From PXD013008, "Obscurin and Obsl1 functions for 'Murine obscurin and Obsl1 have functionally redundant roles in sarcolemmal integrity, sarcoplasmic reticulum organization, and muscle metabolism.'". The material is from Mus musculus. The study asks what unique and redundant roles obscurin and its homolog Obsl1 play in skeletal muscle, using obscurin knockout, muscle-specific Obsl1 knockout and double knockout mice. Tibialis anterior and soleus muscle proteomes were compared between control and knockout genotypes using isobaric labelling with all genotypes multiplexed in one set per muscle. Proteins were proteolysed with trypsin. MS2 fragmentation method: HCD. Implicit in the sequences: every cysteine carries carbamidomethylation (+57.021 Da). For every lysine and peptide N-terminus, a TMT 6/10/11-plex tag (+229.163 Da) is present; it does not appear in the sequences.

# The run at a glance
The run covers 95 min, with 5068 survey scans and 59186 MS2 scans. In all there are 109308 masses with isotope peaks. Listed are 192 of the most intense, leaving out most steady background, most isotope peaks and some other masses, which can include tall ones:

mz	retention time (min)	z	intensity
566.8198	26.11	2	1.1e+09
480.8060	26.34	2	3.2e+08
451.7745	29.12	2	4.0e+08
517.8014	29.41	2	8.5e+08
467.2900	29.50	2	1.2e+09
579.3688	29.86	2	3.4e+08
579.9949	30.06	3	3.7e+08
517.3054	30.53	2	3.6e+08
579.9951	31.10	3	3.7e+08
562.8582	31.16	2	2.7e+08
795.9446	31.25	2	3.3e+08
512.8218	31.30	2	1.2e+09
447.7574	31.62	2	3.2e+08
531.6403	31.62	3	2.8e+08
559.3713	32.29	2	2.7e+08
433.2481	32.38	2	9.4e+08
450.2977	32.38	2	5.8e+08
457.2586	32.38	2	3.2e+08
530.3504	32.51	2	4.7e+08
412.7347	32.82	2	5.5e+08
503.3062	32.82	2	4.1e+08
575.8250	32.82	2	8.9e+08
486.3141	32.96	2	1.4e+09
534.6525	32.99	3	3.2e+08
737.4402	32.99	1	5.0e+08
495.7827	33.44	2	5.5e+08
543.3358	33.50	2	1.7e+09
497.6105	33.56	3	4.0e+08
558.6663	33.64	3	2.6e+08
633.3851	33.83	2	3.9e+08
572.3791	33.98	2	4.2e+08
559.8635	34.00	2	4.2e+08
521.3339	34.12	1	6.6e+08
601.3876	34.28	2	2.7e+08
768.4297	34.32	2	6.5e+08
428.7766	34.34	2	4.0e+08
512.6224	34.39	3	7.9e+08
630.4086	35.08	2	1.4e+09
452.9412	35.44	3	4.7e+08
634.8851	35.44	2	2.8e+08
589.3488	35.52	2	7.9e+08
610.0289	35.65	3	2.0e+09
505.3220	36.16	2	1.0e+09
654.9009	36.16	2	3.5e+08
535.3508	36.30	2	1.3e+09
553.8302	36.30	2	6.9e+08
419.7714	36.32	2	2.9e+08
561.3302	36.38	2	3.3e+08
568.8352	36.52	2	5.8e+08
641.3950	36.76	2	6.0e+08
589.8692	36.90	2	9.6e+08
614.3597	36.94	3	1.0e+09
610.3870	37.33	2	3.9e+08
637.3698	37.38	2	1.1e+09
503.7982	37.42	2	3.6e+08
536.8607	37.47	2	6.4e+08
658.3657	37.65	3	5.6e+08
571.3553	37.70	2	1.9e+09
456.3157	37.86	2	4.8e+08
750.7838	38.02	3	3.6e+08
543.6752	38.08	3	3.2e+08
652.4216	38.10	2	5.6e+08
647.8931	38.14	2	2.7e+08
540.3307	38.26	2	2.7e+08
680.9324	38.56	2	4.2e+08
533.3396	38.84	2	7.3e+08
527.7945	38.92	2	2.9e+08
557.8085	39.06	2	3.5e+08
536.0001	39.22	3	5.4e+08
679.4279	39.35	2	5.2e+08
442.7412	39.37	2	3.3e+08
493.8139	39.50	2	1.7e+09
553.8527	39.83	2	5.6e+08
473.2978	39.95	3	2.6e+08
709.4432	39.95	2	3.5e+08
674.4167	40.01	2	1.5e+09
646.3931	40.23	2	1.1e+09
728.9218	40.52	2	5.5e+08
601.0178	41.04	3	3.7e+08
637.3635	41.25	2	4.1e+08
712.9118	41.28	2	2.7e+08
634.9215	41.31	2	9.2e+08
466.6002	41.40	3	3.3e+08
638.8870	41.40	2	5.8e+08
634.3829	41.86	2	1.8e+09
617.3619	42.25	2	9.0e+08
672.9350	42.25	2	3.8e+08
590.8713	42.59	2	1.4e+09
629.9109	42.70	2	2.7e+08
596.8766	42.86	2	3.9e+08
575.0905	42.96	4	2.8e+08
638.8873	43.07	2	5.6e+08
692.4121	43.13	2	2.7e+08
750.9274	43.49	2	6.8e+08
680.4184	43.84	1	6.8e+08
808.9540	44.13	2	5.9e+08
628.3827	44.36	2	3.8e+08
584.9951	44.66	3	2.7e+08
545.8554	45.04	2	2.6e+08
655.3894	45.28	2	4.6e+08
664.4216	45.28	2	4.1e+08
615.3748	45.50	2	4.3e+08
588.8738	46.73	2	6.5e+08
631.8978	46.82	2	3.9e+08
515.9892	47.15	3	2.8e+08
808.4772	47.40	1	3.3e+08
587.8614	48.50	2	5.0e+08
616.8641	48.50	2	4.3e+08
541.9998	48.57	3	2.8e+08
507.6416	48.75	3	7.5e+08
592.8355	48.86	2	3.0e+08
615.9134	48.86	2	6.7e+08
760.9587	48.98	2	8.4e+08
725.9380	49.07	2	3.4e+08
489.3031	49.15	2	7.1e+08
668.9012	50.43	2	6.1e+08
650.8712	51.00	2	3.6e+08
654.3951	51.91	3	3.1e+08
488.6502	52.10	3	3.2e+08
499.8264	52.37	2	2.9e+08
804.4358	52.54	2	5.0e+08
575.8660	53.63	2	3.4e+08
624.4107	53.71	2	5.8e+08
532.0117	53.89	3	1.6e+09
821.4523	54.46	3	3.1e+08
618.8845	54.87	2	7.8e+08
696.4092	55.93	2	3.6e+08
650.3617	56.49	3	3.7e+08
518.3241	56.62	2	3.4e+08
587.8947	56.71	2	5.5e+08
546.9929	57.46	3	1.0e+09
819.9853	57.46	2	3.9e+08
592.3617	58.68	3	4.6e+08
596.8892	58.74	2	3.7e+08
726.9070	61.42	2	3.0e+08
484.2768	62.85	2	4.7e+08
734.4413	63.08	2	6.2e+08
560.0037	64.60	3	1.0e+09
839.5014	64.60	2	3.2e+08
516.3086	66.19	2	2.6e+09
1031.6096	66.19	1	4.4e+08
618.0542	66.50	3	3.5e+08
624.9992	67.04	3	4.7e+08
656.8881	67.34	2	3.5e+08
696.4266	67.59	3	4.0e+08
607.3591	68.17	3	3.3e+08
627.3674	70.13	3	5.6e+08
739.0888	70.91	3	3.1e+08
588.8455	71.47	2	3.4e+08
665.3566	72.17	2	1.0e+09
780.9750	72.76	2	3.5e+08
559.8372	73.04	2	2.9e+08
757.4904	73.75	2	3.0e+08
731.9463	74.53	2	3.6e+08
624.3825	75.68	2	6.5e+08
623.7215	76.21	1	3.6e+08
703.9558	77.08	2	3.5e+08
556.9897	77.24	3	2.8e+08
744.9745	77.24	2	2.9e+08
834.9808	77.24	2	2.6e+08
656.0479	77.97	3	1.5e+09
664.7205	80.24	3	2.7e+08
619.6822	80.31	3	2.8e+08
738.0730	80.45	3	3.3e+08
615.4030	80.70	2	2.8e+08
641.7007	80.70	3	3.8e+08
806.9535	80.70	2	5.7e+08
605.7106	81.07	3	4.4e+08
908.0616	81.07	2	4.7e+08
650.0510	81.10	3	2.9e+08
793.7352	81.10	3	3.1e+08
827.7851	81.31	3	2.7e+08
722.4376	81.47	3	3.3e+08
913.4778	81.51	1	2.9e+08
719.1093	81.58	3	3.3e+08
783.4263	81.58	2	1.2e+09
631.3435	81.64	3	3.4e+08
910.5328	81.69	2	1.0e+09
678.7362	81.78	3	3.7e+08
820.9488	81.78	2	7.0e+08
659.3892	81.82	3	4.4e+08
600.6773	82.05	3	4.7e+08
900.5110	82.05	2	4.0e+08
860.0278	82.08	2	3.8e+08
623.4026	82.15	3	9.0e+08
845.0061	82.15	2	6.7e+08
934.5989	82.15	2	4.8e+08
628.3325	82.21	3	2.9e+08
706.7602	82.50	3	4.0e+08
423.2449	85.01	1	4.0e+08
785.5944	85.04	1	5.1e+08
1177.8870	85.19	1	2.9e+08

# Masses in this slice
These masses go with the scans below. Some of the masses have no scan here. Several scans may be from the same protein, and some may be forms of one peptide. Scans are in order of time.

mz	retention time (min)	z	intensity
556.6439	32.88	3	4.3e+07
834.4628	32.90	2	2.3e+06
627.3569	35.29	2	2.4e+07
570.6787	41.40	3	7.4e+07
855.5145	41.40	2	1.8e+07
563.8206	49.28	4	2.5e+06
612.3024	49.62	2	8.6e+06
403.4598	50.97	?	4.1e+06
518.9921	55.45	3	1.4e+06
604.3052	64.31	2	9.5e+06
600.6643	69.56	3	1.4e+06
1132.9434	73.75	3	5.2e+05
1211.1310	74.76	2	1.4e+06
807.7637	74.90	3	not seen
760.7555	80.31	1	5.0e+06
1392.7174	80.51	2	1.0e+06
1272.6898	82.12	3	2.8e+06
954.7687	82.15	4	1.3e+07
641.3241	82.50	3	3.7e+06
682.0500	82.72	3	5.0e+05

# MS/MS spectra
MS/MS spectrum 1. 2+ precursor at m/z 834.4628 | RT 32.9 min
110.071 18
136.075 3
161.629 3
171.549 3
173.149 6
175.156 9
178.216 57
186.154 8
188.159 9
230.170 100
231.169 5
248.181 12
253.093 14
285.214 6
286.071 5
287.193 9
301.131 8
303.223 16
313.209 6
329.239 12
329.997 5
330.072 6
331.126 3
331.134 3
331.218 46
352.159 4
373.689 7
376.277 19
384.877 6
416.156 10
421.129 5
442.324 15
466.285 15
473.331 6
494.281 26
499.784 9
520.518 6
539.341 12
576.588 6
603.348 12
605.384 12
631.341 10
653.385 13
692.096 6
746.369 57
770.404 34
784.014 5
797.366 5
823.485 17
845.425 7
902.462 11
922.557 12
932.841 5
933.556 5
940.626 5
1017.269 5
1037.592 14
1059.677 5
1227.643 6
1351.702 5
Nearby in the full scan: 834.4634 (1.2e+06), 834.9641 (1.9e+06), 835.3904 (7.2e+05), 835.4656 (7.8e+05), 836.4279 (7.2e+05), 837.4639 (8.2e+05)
Matches:
1. TYHDVGLNYK	99%
Source protein: Protein NDRG2 (Ndrg2, Q9QYG0)
Fragment matches: 230.17 = tag ion, 746.37 = b4, 331.22 = b1, 494.28 = b2, 376.28 = y1, 110.07 = Imm-H, 823.49 = y5, 303.22 = a1, 466.29 = a2, 1037.59 = y7, 653.39 = y3, 539.34 = y2, 603.35 = a3, 922.56 = y6, 902.46 = b6, 631.34 = b3, 416.16 = YHD internal, 352.16 = HDV internal, 136.08 = Imm-Y

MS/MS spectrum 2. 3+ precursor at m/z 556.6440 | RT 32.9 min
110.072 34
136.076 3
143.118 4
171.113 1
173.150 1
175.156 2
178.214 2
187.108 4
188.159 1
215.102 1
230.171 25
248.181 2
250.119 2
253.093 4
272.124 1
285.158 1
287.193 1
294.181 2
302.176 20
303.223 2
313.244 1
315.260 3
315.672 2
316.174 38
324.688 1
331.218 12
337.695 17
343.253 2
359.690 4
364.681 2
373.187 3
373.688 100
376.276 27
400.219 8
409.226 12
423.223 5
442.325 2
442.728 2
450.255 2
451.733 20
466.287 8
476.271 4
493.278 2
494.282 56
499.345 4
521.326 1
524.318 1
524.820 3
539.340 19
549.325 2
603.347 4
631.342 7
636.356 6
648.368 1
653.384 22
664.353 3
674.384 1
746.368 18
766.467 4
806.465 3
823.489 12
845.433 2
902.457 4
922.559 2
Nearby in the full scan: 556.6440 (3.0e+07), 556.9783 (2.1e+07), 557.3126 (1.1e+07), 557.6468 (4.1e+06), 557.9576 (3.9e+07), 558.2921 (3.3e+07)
Same neutral mass as scan 1, at another charge and at about the same time. Recurring here: scan 1's b3, b4, b6, y1, y2, y3, y5 and y6.
Matches:
1. TYHDVGLNYK	99%
Source protein: Protein NDRG2 (Ndrg2, Q9QYG0)
Fragment matches: 373.69 = b4²⁺, 494.28 = b2, 316.17 = b3²⁺, 110.07 = Imm-H, 376.28 = y1, 230.17 = tag ion, 653.38 = y3, 451.73 = b6²⁺, 539.34 = y2, 746.37 = b4, 331.22 = b1, 823.49 = y5, 466.29 = a2, 631.34 = b3, 636.36 = y3-NH3, 423.22 = b5²⁺, 902.46 = b6, 253.09 = HD internal, 603.35 = a3, 476.27 = b2-H2O, 766.47 = y4, 187.11 = DV-CO internal, 143.12 = GL-CO internal, 136.08 = Imm-Y, 806.47 = y5-NH3, 364.68 = b4-H2O²⁺, 442.73 = b6-H2O²⁺, 922.56 = y6, 303.22 = a1, 845.43 = b5, 215.10 = DV internal, 272.12 = DVG internal, 285.16 = GLN internal, 521.33 = y2-H2O, 171.11 = GL internal

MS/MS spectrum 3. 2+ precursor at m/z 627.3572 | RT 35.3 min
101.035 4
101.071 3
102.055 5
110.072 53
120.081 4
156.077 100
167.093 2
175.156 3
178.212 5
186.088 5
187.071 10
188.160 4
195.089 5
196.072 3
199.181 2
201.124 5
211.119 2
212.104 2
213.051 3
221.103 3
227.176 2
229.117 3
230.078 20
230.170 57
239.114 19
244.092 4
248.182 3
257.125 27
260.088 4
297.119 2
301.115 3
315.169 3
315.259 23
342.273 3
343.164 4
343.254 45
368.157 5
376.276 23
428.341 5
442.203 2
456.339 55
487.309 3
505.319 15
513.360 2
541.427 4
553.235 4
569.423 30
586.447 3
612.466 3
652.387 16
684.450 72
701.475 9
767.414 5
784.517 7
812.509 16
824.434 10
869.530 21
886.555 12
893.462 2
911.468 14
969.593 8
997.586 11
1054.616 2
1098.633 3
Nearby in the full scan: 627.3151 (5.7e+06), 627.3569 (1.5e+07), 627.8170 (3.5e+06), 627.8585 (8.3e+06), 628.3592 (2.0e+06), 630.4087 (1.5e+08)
Matches:
1. ILLDQGQTH	99%
Source protein: Protein NDRG2 (Ndrg2, Q9QYG0)
Fragment matches: 156.08 = y1, 684.45 = b4, 230.17 = tag ion, 456.34 = b2, 110.07 = Imm-H, 343.25 = b1, 569.42 = b3, 257.13 = y2, 315.26 = a1, 869.53 = b6, 239.11 = y2-H2O, 812.51 = b5, 997.59 = b7, 969.59 = a7, 784.52 = a5, 186.09 = QG internal, 368.16 = y3-NH3, 201.12 = LD-CO internal, 428.34 = a2, 553.24 = y5-NH3, 244.09 = DQ internal, 541.43 = a3, 229.12 = LD internal, 101.07 = Imm-Q, 301.12 = DQG internal, 1098.63 = b8, 442.20 = y4, 227.18 = LL internal, 199.18 = LL-CO internal

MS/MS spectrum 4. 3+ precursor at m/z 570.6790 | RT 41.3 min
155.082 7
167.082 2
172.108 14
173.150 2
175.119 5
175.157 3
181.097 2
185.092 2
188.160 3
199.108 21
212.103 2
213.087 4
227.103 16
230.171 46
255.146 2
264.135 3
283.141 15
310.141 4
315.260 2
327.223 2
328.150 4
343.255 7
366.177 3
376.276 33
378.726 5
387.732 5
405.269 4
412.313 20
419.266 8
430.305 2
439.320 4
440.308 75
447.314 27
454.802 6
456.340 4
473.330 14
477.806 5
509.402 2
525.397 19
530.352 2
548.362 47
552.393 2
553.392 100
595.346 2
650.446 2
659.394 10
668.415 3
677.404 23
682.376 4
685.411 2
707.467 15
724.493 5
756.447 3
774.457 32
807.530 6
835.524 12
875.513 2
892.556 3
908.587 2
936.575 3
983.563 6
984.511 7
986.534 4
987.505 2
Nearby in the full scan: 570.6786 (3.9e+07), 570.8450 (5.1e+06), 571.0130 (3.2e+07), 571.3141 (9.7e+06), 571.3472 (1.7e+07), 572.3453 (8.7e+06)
Matches:
1. PLLPGQTPETAK	99%
Source protein: Protein NDRG2 (Ndrg2, Q9QYG0)
Fragment matches: 553.39 = b3, 440.31 = b2, 548.36 = y3, 230.17 = tag ion, 376.28 = y1, 774.46 = y5, 447.31 = y2, 677.40 = y4, 199.11 = TP internal, 412.31 = a2, 525.40 = a3, 227.10 = PE internal, 283.14 = PGQ internal, 707.47 = b5, 835.52 = b6, 659.39 = y4-H2O, 155.08 = PG internal, 807.53 = a6, 387.73 = y5²⁺, 378.73 = y5-H2O²⁺, 328.15 = TPE internal, 310.14 = TPE-H2O internal, 986.53 = y7-NH3, 756.45 = y5-H2O, 936.58 = b7, 530.35 = y3-H2O, 327.22 = b1, 650.45 = b4, 181.10 = TP-H2O internal, 875.51 = y6

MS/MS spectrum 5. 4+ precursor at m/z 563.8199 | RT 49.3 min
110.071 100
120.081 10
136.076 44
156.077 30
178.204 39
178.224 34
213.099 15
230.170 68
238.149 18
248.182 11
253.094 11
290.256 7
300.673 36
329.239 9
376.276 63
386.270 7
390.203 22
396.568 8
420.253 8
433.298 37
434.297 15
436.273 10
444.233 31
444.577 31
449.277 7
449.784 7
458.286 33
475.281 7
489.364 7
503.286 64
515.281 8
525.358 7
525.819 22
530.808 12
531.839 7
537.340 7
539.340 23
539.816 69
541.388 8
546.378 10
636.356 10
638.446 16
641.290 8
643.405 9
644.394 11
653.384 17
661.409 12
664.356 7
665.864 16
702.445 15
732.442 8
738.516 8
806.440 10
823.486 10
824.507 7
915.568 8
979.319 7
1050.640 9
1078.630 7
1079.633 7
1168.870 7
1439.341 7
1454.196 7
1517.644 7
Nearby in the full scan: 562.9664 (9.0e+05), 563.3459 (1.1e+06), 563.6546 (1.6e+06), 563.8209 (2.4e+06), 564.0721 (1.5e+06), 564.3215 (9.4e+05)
Compared with scan 1, the neutral mass is about 584.34 Da heavier. Shared peaks include scan 1's y1, y2, y3 and y5. Shifted by that mass: scan 1's b1 to 915.57 (b6 here), b2 to 1078.63 (b7 here).
Matches:
1. RPAIFTYHDVGLNYK	99%
Source protein: Protein NDRG2 (Ndrg2, Q9QYG0)
Fragment matches: 110.07 = Imm-H, 539.82 = b7²⁺, 230.17 = tag ion, 376.28 = y1, 136.08 = Imm-Y, 458.29 = b6²⁺, 444.23 = b9³⁺, 539.34 = y2, 653.38 = y3, 665.86 = b9²⁺, 530.81 = b7-H2O²⁺, 823.49 = y5, 636.36 = y3-NH3, 120.08 = Imm-F, 915.57 = b6, 386.27 = b1, 1079.63 = b7 iso1, 449.28 = b6-H2O²⁺, 1078.63 = b7, 537.34 = b3-NH3

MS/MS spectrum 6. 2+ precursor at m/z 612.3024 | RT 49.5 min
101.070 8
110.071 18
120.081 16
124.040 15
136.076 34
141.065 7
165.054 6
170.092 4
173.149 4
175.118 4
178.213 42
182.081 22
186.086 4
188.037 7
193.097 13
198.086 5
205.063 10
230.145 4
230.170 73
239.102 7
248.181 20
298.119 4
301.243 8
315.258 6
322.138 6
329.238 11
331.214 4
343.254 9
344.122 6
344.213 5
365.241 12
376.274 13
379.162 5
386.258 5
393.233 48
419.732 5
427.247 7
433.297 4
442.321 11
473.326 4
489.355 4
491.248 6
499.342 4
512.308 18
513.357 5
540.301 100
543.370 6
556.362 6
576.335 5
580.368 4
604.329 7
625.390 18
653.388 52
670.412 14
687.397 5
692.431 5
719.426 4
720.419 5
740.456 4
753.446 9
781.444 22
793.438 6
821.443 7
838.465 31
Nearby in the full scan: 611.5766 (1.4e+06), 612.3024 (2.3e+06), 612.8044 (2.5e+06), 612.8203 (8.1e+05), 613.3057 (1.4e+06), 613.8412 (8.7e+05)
Matches:
1. YFLQGM[+15.9949]GY	99%
Source protein: Protein NDRG2 (Ndrg2, Q9QYG0) (or a close relative)
Fragment matches: 540.30 = b2, 230.17 = tag ion, 653.39 = b3, 393.23 = b1, 136.08 = Imm-Y, 838.47 = b5, 781.44 = b4, 182.08 = y1, 512.31 = a2, 625.39 = a3, 120.08 = Imm-F, 365.24 = a1, 205.06 = GM[+15.9949] internal, 753.45 = a4, 101.07 = Imm-Q, 821.44 = b5-NH3, 239.10 = y2, 322.14 = y3-CH4SO, 379.16 = y4-CH4SO, 186.09 = QG internal

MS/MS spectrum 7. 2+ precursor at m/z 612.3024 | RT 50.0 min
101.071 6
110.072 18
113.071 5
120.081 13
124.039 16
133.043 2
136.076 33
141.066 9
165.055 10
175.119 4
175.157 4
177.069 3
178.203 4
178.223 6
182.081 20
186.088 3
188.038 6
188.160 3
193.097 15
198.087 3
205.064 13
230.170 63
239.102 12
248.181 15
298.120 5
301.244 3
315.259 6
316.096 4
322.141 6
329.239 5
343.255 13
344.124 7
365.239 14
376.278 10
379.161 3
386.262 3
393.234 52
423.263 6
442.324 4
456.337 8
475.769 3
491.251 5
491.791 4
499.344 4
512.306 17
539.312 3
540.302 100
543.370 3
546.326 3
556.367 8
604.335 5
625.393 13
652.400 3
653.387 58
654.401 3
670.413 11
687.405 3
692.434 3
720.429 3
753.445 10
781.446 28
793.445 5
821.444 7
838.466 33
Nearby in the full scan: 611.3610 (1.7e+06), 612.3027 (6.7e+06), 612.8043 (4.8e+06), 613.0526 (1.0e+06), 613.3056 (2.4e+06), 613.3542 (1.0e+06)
The same precursor as scan 6. Shared peaks include that scan's b1, b2, b3, b4, b5, y1 and y2.
Matches:
1. YFLQGM[+15.9949]GY	99%
Source protein: Protein NDRG2 (Ndrg2, Q9QYG0) (or a close relative)
Fragment matches: 540.30 = b2, 230.17 = tag ion, 653.39 = b3, 393.23 = b1, 838.47 = b5, 136.08 = Imm-Y, 781.45 = b4, 182.08 = y1, 512.31 = a2, 365.24 = a1, 120.08 = Imm-F, 625.39 = a3, 205.06 = GM[+15.9949] internal, 239.10 = y2, 753.45 = a4, 821.44 = b5-NH3, 101.07 = Imm-Q, 322.14 = y3-CH4SO, 186.09 = QG internal, 379.16 = y4-CH4SO, 177.07 = GM[+15.9949]-CO internal

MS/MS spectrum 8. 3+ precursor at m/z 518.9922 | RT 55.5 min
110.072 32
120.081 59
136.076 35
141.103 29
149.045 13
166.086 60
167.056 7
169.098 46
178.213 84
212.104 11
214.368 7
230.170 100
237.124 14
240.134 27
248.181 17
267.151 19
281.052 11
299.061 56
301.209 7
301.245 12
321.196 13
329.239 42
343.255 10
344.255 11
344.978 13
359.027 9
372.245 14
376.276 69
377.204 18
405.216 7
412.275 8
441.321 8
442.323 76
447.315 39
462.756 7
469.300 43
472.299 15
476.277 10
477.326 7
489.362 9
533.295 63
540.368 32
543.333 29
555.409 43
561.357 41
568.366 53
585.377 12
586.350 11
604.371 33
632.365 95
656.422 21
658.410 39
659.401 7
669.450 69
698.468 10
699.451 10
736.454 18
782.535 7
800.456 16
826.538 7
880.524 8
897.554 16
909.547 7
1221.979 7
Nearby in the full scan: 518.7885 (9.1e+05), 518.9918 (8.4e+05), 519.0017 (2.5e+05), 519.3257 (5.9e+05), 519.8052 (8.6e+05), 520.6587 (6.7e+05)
Matches:
1. VLINIDPNAK	99%
Source protein: Protein NDRG2 (Ndrg2, Q9QYG0)
Fragment matches: 230.17 = tag ion, 442.32 = b2, 669.45 = b4, 376.28 = y1, 555.41 = b3, 329.24 = b1, 561.36 = y3, 447.32 = y2, 658.41 = y4, 897.55 = b6, 321.20 = y4-NH3²⁺, 301.25 = a1, 782.54 = b5

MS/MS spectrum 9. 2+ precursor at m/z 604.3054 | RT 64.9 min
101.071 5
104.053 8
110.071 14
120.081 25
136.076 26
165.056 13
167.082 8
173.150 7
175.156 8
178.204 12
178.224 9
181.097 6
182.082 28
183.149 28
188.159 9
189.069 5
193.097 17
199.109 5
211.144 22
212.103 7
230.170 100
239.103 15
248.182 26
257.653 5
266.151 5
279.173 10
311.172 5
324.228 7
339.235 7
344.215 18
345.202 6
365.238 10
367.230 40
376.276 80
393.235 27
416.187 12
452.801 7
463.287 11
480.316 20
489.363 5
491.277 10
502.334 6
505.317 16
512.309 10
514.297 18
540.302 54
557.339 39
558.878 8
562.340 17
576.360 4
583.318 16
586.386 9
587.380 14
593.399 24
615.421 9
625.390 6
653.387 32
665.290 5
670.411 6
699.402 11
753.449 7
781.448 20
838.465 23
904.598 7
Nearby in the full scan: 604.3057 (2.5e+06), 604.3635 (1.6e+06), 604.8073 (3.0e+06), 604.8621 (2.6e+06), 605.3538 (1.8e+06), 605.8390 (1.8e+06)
Compared with scan 6, this peptide measures about 15.99 Da lighter. Shared peaks include scan 6's b1, b2, b3, b4, b5, y1 and y2.
Matches:
1. YFLQGMGY	99%
Source protein: Protein NDRG2 (Ndrg2, Q9QYG0) (or a close relative)
Fragment matches: 230.17 = tag ion, 540.30 = b2, 653.39 = b3, 182.08 = y1, 393.24 = b1, 136.08 = Imm-Y, 120.08 = Imm-F, 838.47 = b5, 781.45 = b4, 239.10 = y2, 365.24 = a1, 512.31 = a2, 104.05 = Imm-M, 753.45 = a4, 625.39 = a3, 101.07 = Imm-Q

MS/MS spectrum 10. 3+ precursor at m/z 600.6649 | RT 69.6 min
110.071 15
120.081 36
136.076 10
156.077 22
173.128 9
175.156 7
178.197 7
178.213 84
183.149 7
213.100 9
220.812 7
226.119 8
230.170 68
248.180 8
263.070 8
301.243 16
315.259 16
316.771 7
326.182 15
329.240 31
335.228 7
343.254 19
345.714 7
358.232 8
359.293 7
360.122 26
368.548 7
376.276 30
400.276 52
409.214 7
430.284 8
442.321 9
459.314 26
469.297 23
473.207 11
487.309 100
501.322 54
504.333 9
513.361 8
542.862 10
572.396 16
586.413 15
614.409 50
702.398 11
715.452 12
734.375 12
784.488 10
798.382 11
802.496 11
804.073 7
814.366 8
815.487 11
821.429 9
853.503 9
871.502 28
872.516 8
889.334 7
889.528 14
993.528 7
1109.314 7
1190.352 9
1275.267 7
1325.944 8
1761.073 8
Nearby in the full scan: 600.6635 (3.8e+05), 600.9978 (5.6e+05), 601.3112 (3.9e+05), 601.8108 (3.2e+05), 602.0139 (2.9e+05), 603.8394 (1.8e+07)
Matches:
1. LTGLTSSIPDM[+15.9949]ILGH	95%
Source protein: Protein NDRG2 (Ndrg2, Q9QYG0)
Fragment matches: 230.17 = tag ion, 501.32 = b3, 614.41 = b4, 871.50 = b7-H2O, 360.12 = PDM[+15.9949] internal, 156.08 = y1, 343.25 = b1, 315.26 = a1, 586.41 = a4, 326.18 = y3, 110.07 = Imm-H, 889.53 = b7, 715.45 = b5, 798.38 = y7, 802.50 = b6, 473.21 = IPDM[+15.9949] internal, 784.49 = b6-H2O, 213.10 = y2

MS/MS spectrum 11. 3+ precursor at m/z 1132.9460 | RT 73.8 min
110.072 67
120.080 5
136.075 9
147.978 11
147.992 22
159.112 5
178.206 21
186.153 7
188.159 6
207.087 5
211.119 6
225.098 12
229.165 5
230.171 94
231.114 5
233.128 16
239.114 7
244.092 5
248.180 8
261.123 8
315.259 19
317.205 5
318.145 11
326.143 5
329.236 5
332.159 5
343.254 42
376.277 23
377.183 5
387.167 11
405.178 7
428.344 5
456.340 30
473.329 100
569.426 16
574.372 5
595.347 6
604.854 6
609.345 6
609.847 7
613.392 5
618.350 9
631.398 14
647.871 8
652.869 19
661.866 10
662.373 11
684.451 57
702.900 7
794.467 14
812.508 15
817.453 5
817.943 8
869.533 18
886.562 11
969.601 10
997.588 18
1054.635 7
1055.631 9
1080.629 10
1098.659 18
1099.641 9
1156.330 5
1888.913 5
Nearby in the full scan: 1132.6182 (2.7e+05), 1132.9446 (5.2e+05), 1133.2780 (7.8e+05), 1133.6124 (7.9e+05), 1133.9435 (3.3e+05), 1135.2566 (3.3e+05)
Relative to scan 3, the neutral mass is about 2143.12 Da heavier. Shared peaks include scan 3's b1, b2, b3, b4, b5, b6 and b7.
Matches:
1. ILLDQGQTHSVETPYGSVTFTVYGTPK	99%
Source protein: Protein NDRG2 (Ndrg2, Q9QYG0)
Fragment matches: 473.33 = y2, 230.17 = tag ion, 110.07 = Imm-H, 684.45 = b4, 343.25 = b1, 456.34 = b2, 376.28 = y1, 315.26 = a1, 652.87 = b10-H2O²⁺, 869.53 = b6, 997.59 = b7, 233.13 = PY-CO internal, 569.43 = b3, 812.51 = b5, 631.40 = y4, 794.47 = y5, 225.10 = HS internal, 662.37 = y10-H2O²⁺, 318.15 = PYG internal, 1080.63 = b8-H2O, 661.87 = b10²⁺, 136.08 = Imm-Y, 618.35 = b9²⁺, 817.94 = b13-NH3²⁺, 261.12 = PY internal, 405.18 = PYGS internal, 702.90 = b11-NH3²⁺, 239.11 = TH internal, 609.85 = b9-NH3²⁺, 211.12 = TH-CO internal, 609.35 = b9-H2O²⁺, 613.39 = y4-H2O, 574.37 = y3, 120.08 = Imm-F, 244.09 = DQ internal, 817.45 = b13-H2O²⁺, 428.34 = a2, 207.09 = HS-H2O internal

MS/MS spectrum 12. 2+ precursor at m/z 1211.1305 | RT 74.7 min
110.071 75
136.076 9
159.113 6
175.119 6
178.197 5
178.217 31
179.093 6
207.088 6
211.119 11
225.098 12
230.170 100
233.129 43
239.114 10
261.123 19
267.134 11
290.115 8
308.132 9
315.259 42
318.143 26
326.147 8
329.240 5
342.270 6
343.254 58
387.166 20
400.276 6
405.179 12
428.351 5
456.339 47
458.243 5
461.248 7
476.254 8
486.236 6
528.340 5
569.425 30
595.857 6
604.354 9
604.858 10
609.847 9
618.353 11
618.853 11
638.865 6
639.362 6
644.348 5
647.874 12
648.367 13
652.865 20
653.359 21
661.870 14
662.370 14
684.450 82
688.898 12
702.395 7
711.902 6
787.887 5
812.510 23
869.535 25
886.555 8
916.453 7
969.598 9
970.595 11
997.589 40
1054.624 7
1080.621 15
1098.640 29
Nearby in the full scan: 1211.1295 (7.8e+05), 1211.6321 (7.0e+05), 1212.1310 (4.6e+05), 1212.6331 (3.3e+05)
Against scan 11, this peptide measures about 975.57 Da lighter. Recurring here: scan 11's b1, b2, b3, b4, b5, b6, b7 and b10²⁺.
Matches:
1. ILLDQGQTHSVETPYGSVTF	99%
Source protein: Protein NDRG2 (Ndrg2, Q9QYG0)
Fragment matches: 230.17 = tag ion, 684.45 = b4, 110.07 = Imm-H, 343.25 = b1, 456.34 = b2, 233.13 = PY-CO internal, 315.26 = a1, 997.59 = b7, 569.43 = b3, 1098.64 = b8, 318.14 = PYG internal, 869.54 = b6, 812.51 = b5, 653.36 = b10-NH3²⁺, 652.87 = b10-H2O²⁺, 261.12 = PY internal, 1080.62 = b8-H2O, 662.37 = b10²⁺ iso1, 661.87 = b10²⁺, 225.10 = HS internal, 405.18 = PYGS internal, 211.12 = TH-CO internal, 267.13 = y2, 239.11 = TH internal, 136.08 = Imm-Y, 969.60 = a7, 326.15 = THS internal, 702.40 = b11-H2O²⁺, 207.09 = HS-H2O internal

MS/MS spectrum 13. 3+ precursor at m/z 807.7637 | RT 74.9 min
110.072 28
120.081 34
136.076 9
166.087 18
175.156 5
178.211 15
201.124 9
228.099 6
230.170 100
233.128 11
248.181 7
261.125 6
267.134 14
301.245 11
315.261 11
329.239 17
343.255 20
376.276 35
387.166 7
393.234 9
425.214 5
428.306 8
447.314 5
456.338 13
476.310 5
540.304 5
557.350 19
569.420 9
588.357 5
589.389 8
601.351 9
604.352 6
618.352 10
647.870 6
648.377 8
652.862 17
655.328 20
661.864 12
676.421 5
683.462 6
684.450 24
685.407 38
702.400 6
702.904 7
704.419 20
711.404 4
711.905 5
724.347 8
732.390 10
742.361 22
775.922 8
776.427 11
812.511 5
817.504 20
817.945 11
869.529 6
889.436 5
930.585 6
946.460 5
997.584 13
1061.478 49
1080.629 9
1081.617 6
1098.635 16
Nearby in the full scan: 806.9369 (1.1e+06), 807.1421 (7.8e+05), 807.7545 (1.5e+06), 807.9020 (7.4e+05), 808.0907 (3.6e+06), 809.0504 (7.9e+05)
Same neutral mass as scan 12, in a different charge state and at about the same time. The peaks in common include scan 12's b3, b4, b5, b6, b7, b8, b10²⁺ and y2.
Matches:
1. ILLDQGQTHSVETPYGSVTF	90%
Source protein: Protein NDRG2 (Ndrg2, Q9QYG0)
Fragment matches: 230.17 = tag ion, 120.08 = Imm-F, 110.07 = Imm-H, 684.45 = b4, 343.26 = b1, 166.09 = y1, 652.86 = b10-H2O²⁺, 1098.64 = b8, 267.13 = y2, 456.34 = b2, 997.58 = b7, 661.86 = b10²⁺, 776.43 = b12²⁺ iso1, 315.26 = a1, 618.35 = b9²⁺, 1080.63 = b8-H2O, 569.42 = b3, 136.08 = Imm-Y, 775.92 = b12²⁺, 702.90 = b11-H2O²⁺ iso1, 869.53 = b6, 702.40 = b11-H2O²⁺, 1081.62 = b8-NH3, 812.51 = b5, 711.91 = b11²⁺ iso1, 425.21 = THSV internal, 711.40 = b11²⁺

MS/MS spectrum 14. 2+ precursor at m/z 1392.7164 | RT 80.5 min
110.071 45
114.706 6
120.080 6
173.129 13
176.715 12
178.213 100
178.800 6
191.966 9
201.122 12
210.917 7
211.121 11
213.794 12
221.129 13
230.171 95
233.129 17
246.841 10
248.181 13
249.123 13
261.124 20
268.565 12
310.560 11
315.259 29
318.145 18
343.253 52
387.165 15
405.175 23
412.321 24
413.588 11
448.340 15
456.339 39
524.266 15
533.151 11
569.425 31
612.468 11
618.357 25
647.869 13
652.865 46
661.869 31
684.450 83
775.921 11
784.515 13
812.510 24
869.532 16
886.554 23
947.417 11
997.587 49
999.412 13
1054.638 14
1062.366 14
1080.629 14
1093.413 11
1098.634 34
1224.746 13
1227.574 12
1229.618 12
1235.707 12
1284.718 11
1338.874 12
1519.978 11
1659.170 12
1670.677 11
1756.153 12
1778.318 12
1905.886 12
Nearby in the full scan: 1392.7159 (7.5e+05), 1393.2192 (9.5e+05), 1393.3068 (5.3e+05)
Against scan 13, the neutral mass is about 363.15 Da heavier. Shared peaks include scan 13's b2, b3, b4, b5, b6, b7, b8 and b12²⁺.
Matches:
1. ILLDQGQTHSVETPYGSVTFTVY	90%
Source protein: Protein NDRG2 (Ndrg2, Q9QYG0)
Fragment matches: 230.17 = tag ion, 684.45 = b4, 343.25 = b1, 997.59 = b7, 110.07 = Imm-H, 456.34 = b2, 1098.63 = b8, 569.43 = b3, 315.26 = a1, 812.51 = b5, 405.18 = PYGS internal, 318.15 = PYG internal, 869.53 = b6, 1080.63 = b8-H2O, 784.52 = a5, 1235.71 = b9, 775.92 = b12²⁺, 120.08 = Imm-F

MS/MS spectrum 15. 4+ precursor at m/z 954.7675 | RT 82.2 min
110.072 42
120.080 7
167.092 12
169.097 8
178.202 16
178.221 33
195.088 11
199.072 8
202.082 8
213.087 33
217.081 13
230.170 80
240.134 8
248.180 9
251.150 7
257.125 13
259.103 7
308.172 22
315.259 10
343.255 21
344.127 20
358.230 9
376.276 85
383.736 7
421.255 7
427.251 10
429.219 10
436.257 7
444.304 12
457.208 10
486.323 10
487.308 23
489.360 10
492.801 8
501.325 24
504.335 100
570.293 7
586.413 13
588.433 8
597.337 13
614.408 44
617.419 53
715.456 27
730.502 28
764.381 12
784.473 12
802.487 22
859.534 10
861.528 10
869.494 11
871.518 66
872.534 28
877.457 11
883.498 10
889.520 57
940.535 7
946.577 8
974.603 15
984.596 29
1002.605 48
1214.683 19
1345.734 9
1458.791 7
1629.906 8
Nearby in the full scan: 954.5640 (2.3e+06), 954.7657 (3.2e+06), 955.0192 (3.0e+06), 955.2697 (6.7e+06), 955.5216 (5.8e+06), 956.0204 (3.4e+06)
Compared with scan 10, the neutral mass is about 2016.07 Da heavier. The peaks in common include scan 10's b1, b3, b4, b5, b6 and b7.
Matches:
1. LTGLTSSIPDMILGHLFSQEELSGNSELIQK	99%
Source protein: Protein NDRG2 (Ndrg2, Q9QYG0)
Fragment matches: 504.34 = y2, 376.28 = y1, 230.17 = tag ion, 889.52 = b7, 617.42 = y3, 1002.61 = b8, 614.41 = b4, 110.07 = Imm-H, 213.09 = PD internal, 984.60 = b8-H2O, 730.50 = y4, 715.46 = b5, 501.33 = b3, 487.31 = y2-NH3, 308.17 = LGH internal, 802.49 = b6, 343.26 = b1, 344.13 = PDM internal, 1214.68 = b10, 974.60 = a8, 217.08 = SE internal, 586.41 = a4, 444.30 = b2, 784.47 = b6-H2O, 167.09 = GH-CO internal, 195.09 = GH internal, 861.53 = a7, 883.50 = b15²⁺, 315.26 = a1, 486.32 = y2-H2O, 1345.73 = b11, 946.58 = y6, 199.07 = SE-H2O internal, 202.08 = NS internal, 251.15 = HL internal, 570.29 = PDMIL internal, 120.08 = Imm-F, 421.26 = ILGH internal, 259.10 = SGN internal

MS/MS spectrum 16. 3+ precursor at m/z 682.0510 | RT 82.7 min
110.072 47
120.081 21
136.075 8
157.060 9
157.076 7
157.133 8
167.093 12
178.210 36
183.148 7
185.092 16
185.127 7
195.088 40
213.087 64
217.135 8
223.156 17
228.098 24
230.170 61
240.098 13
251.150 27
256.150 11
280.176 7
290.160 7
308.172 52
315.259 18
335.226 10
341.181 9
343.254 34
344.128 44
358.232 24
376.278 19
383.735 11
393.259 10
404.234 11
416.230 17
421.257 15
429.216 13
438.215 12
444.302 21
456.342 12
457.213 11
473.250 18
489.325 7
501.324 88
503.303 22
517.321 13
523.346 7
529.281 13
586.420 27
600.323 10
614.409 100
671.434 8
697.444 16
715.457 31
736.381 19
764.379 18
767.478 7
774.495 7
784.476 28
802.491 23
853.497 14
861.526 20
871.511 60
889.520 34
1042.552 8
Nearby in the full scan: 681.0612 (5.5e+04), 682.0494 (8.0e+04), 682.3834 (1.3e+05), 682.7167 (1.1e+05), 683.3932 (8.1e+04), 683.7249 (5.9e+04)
Relative to scan 15, the neutral mass is about 1771.91 Da lighter. The peaks in common include that scan's b1, b2, b3, b4, b5, b6 and b7.
Matches:
1. LTGLTSSIPDMILGHLF	99%
Source protein: Protein NDRG2 (Ndrg2, Q9QYG0)
Fragment matches: 614.41 = b4, 501.32 = b3, 213.09 = PD internal, 230.17 = tag ion, 871.51 = b7-H2O, 308.17 = LGH internal, 110.07 = Imm-H, 344.13 = PDM internal, 195.09 = GH internal, 343.25 = b1, 889.52 = b7, 715.46 = b5, 784.48 = b6-H2O, 251.15 = HL internal, 802.49 = b6, 120.08 = Imm-F, 444.30 = b2, 861.53 = a7, 473.25 = y4, 315.26 = a1, 223.16 = HL-CO internal, 416.23 = y3, 697.44 = b5-H2O, 185.09 = PD-CO internal, 421.26 = ILGH internal, 167.09 = GH-CO internal, 457.21 = IPDM internal, 1042.55 = y9, 774.50 = a6

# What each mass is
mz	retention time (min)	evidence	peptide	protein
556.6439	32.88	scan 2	TYHDVGLNYK	Ndrg2
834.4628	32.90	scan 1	TYHDVGLNYK	Ndrg2
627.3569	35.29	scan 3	ILLDQGQTH	Ndrg2
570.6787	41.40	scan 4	PLLPGQTPETAK	Ndrg2
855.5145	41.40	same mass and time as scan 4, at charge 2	PLLPGQTPETAK	Ndrg2
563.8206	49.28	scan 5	RPAIFTYHDVGLNYK	Ndrg2
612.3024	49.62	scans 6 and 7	YFLQGM[+15.9949]GY	Ndrg2 (or a close relative)
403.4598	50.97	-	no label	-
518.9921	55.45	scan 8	VLINIDPNAK	Ndrg2
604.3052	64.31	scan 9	YFLQGMGY	Ndrg2 (or a close relative)
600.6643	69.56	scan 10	LTGLTSSIPDM[+15.9949]ILGH	Ndrg2
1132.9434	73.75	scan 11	ILLDQGQTHSVETPYGSVTFTVYGTPK	Ndrg2
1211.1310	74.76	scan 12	ILLDQGQTHSVETPYGSVTF	Ndrg2
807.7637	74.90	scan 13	ILLDQGQTHSVETPYGSVTF	Ndrg2
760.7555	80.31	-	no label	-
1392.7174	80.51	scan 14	ILLDQGQTHSVETPYGSVTFTVY	Ndrg2
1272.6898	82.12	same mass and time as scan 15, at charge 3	LTGLTSSIPDMILGHLFSQEELSGNSELIQK	Ndrg2
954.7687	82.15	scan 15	LTGLTSSIPDMILGHLFSQEELSGNSELIQK	Ndrg2
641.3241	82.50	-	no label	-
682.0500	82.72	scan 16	LTGLTSSIPDMILGHLF	Ndrg2

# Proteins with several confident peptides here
- Scans 1, 2, 3, 4, 5, 6, 7, 8, 9, 10, 11, 12, 13, 14, 15 and 16: 12 peptides of Protein NDRG2 (Ndrg2, Q9QYG0). These scans cover residues 14-25, 33-59, 62-76, 167-176, 186-216 and 309-316 of its 371 residues. 1 of the peptides could also come from a close relative.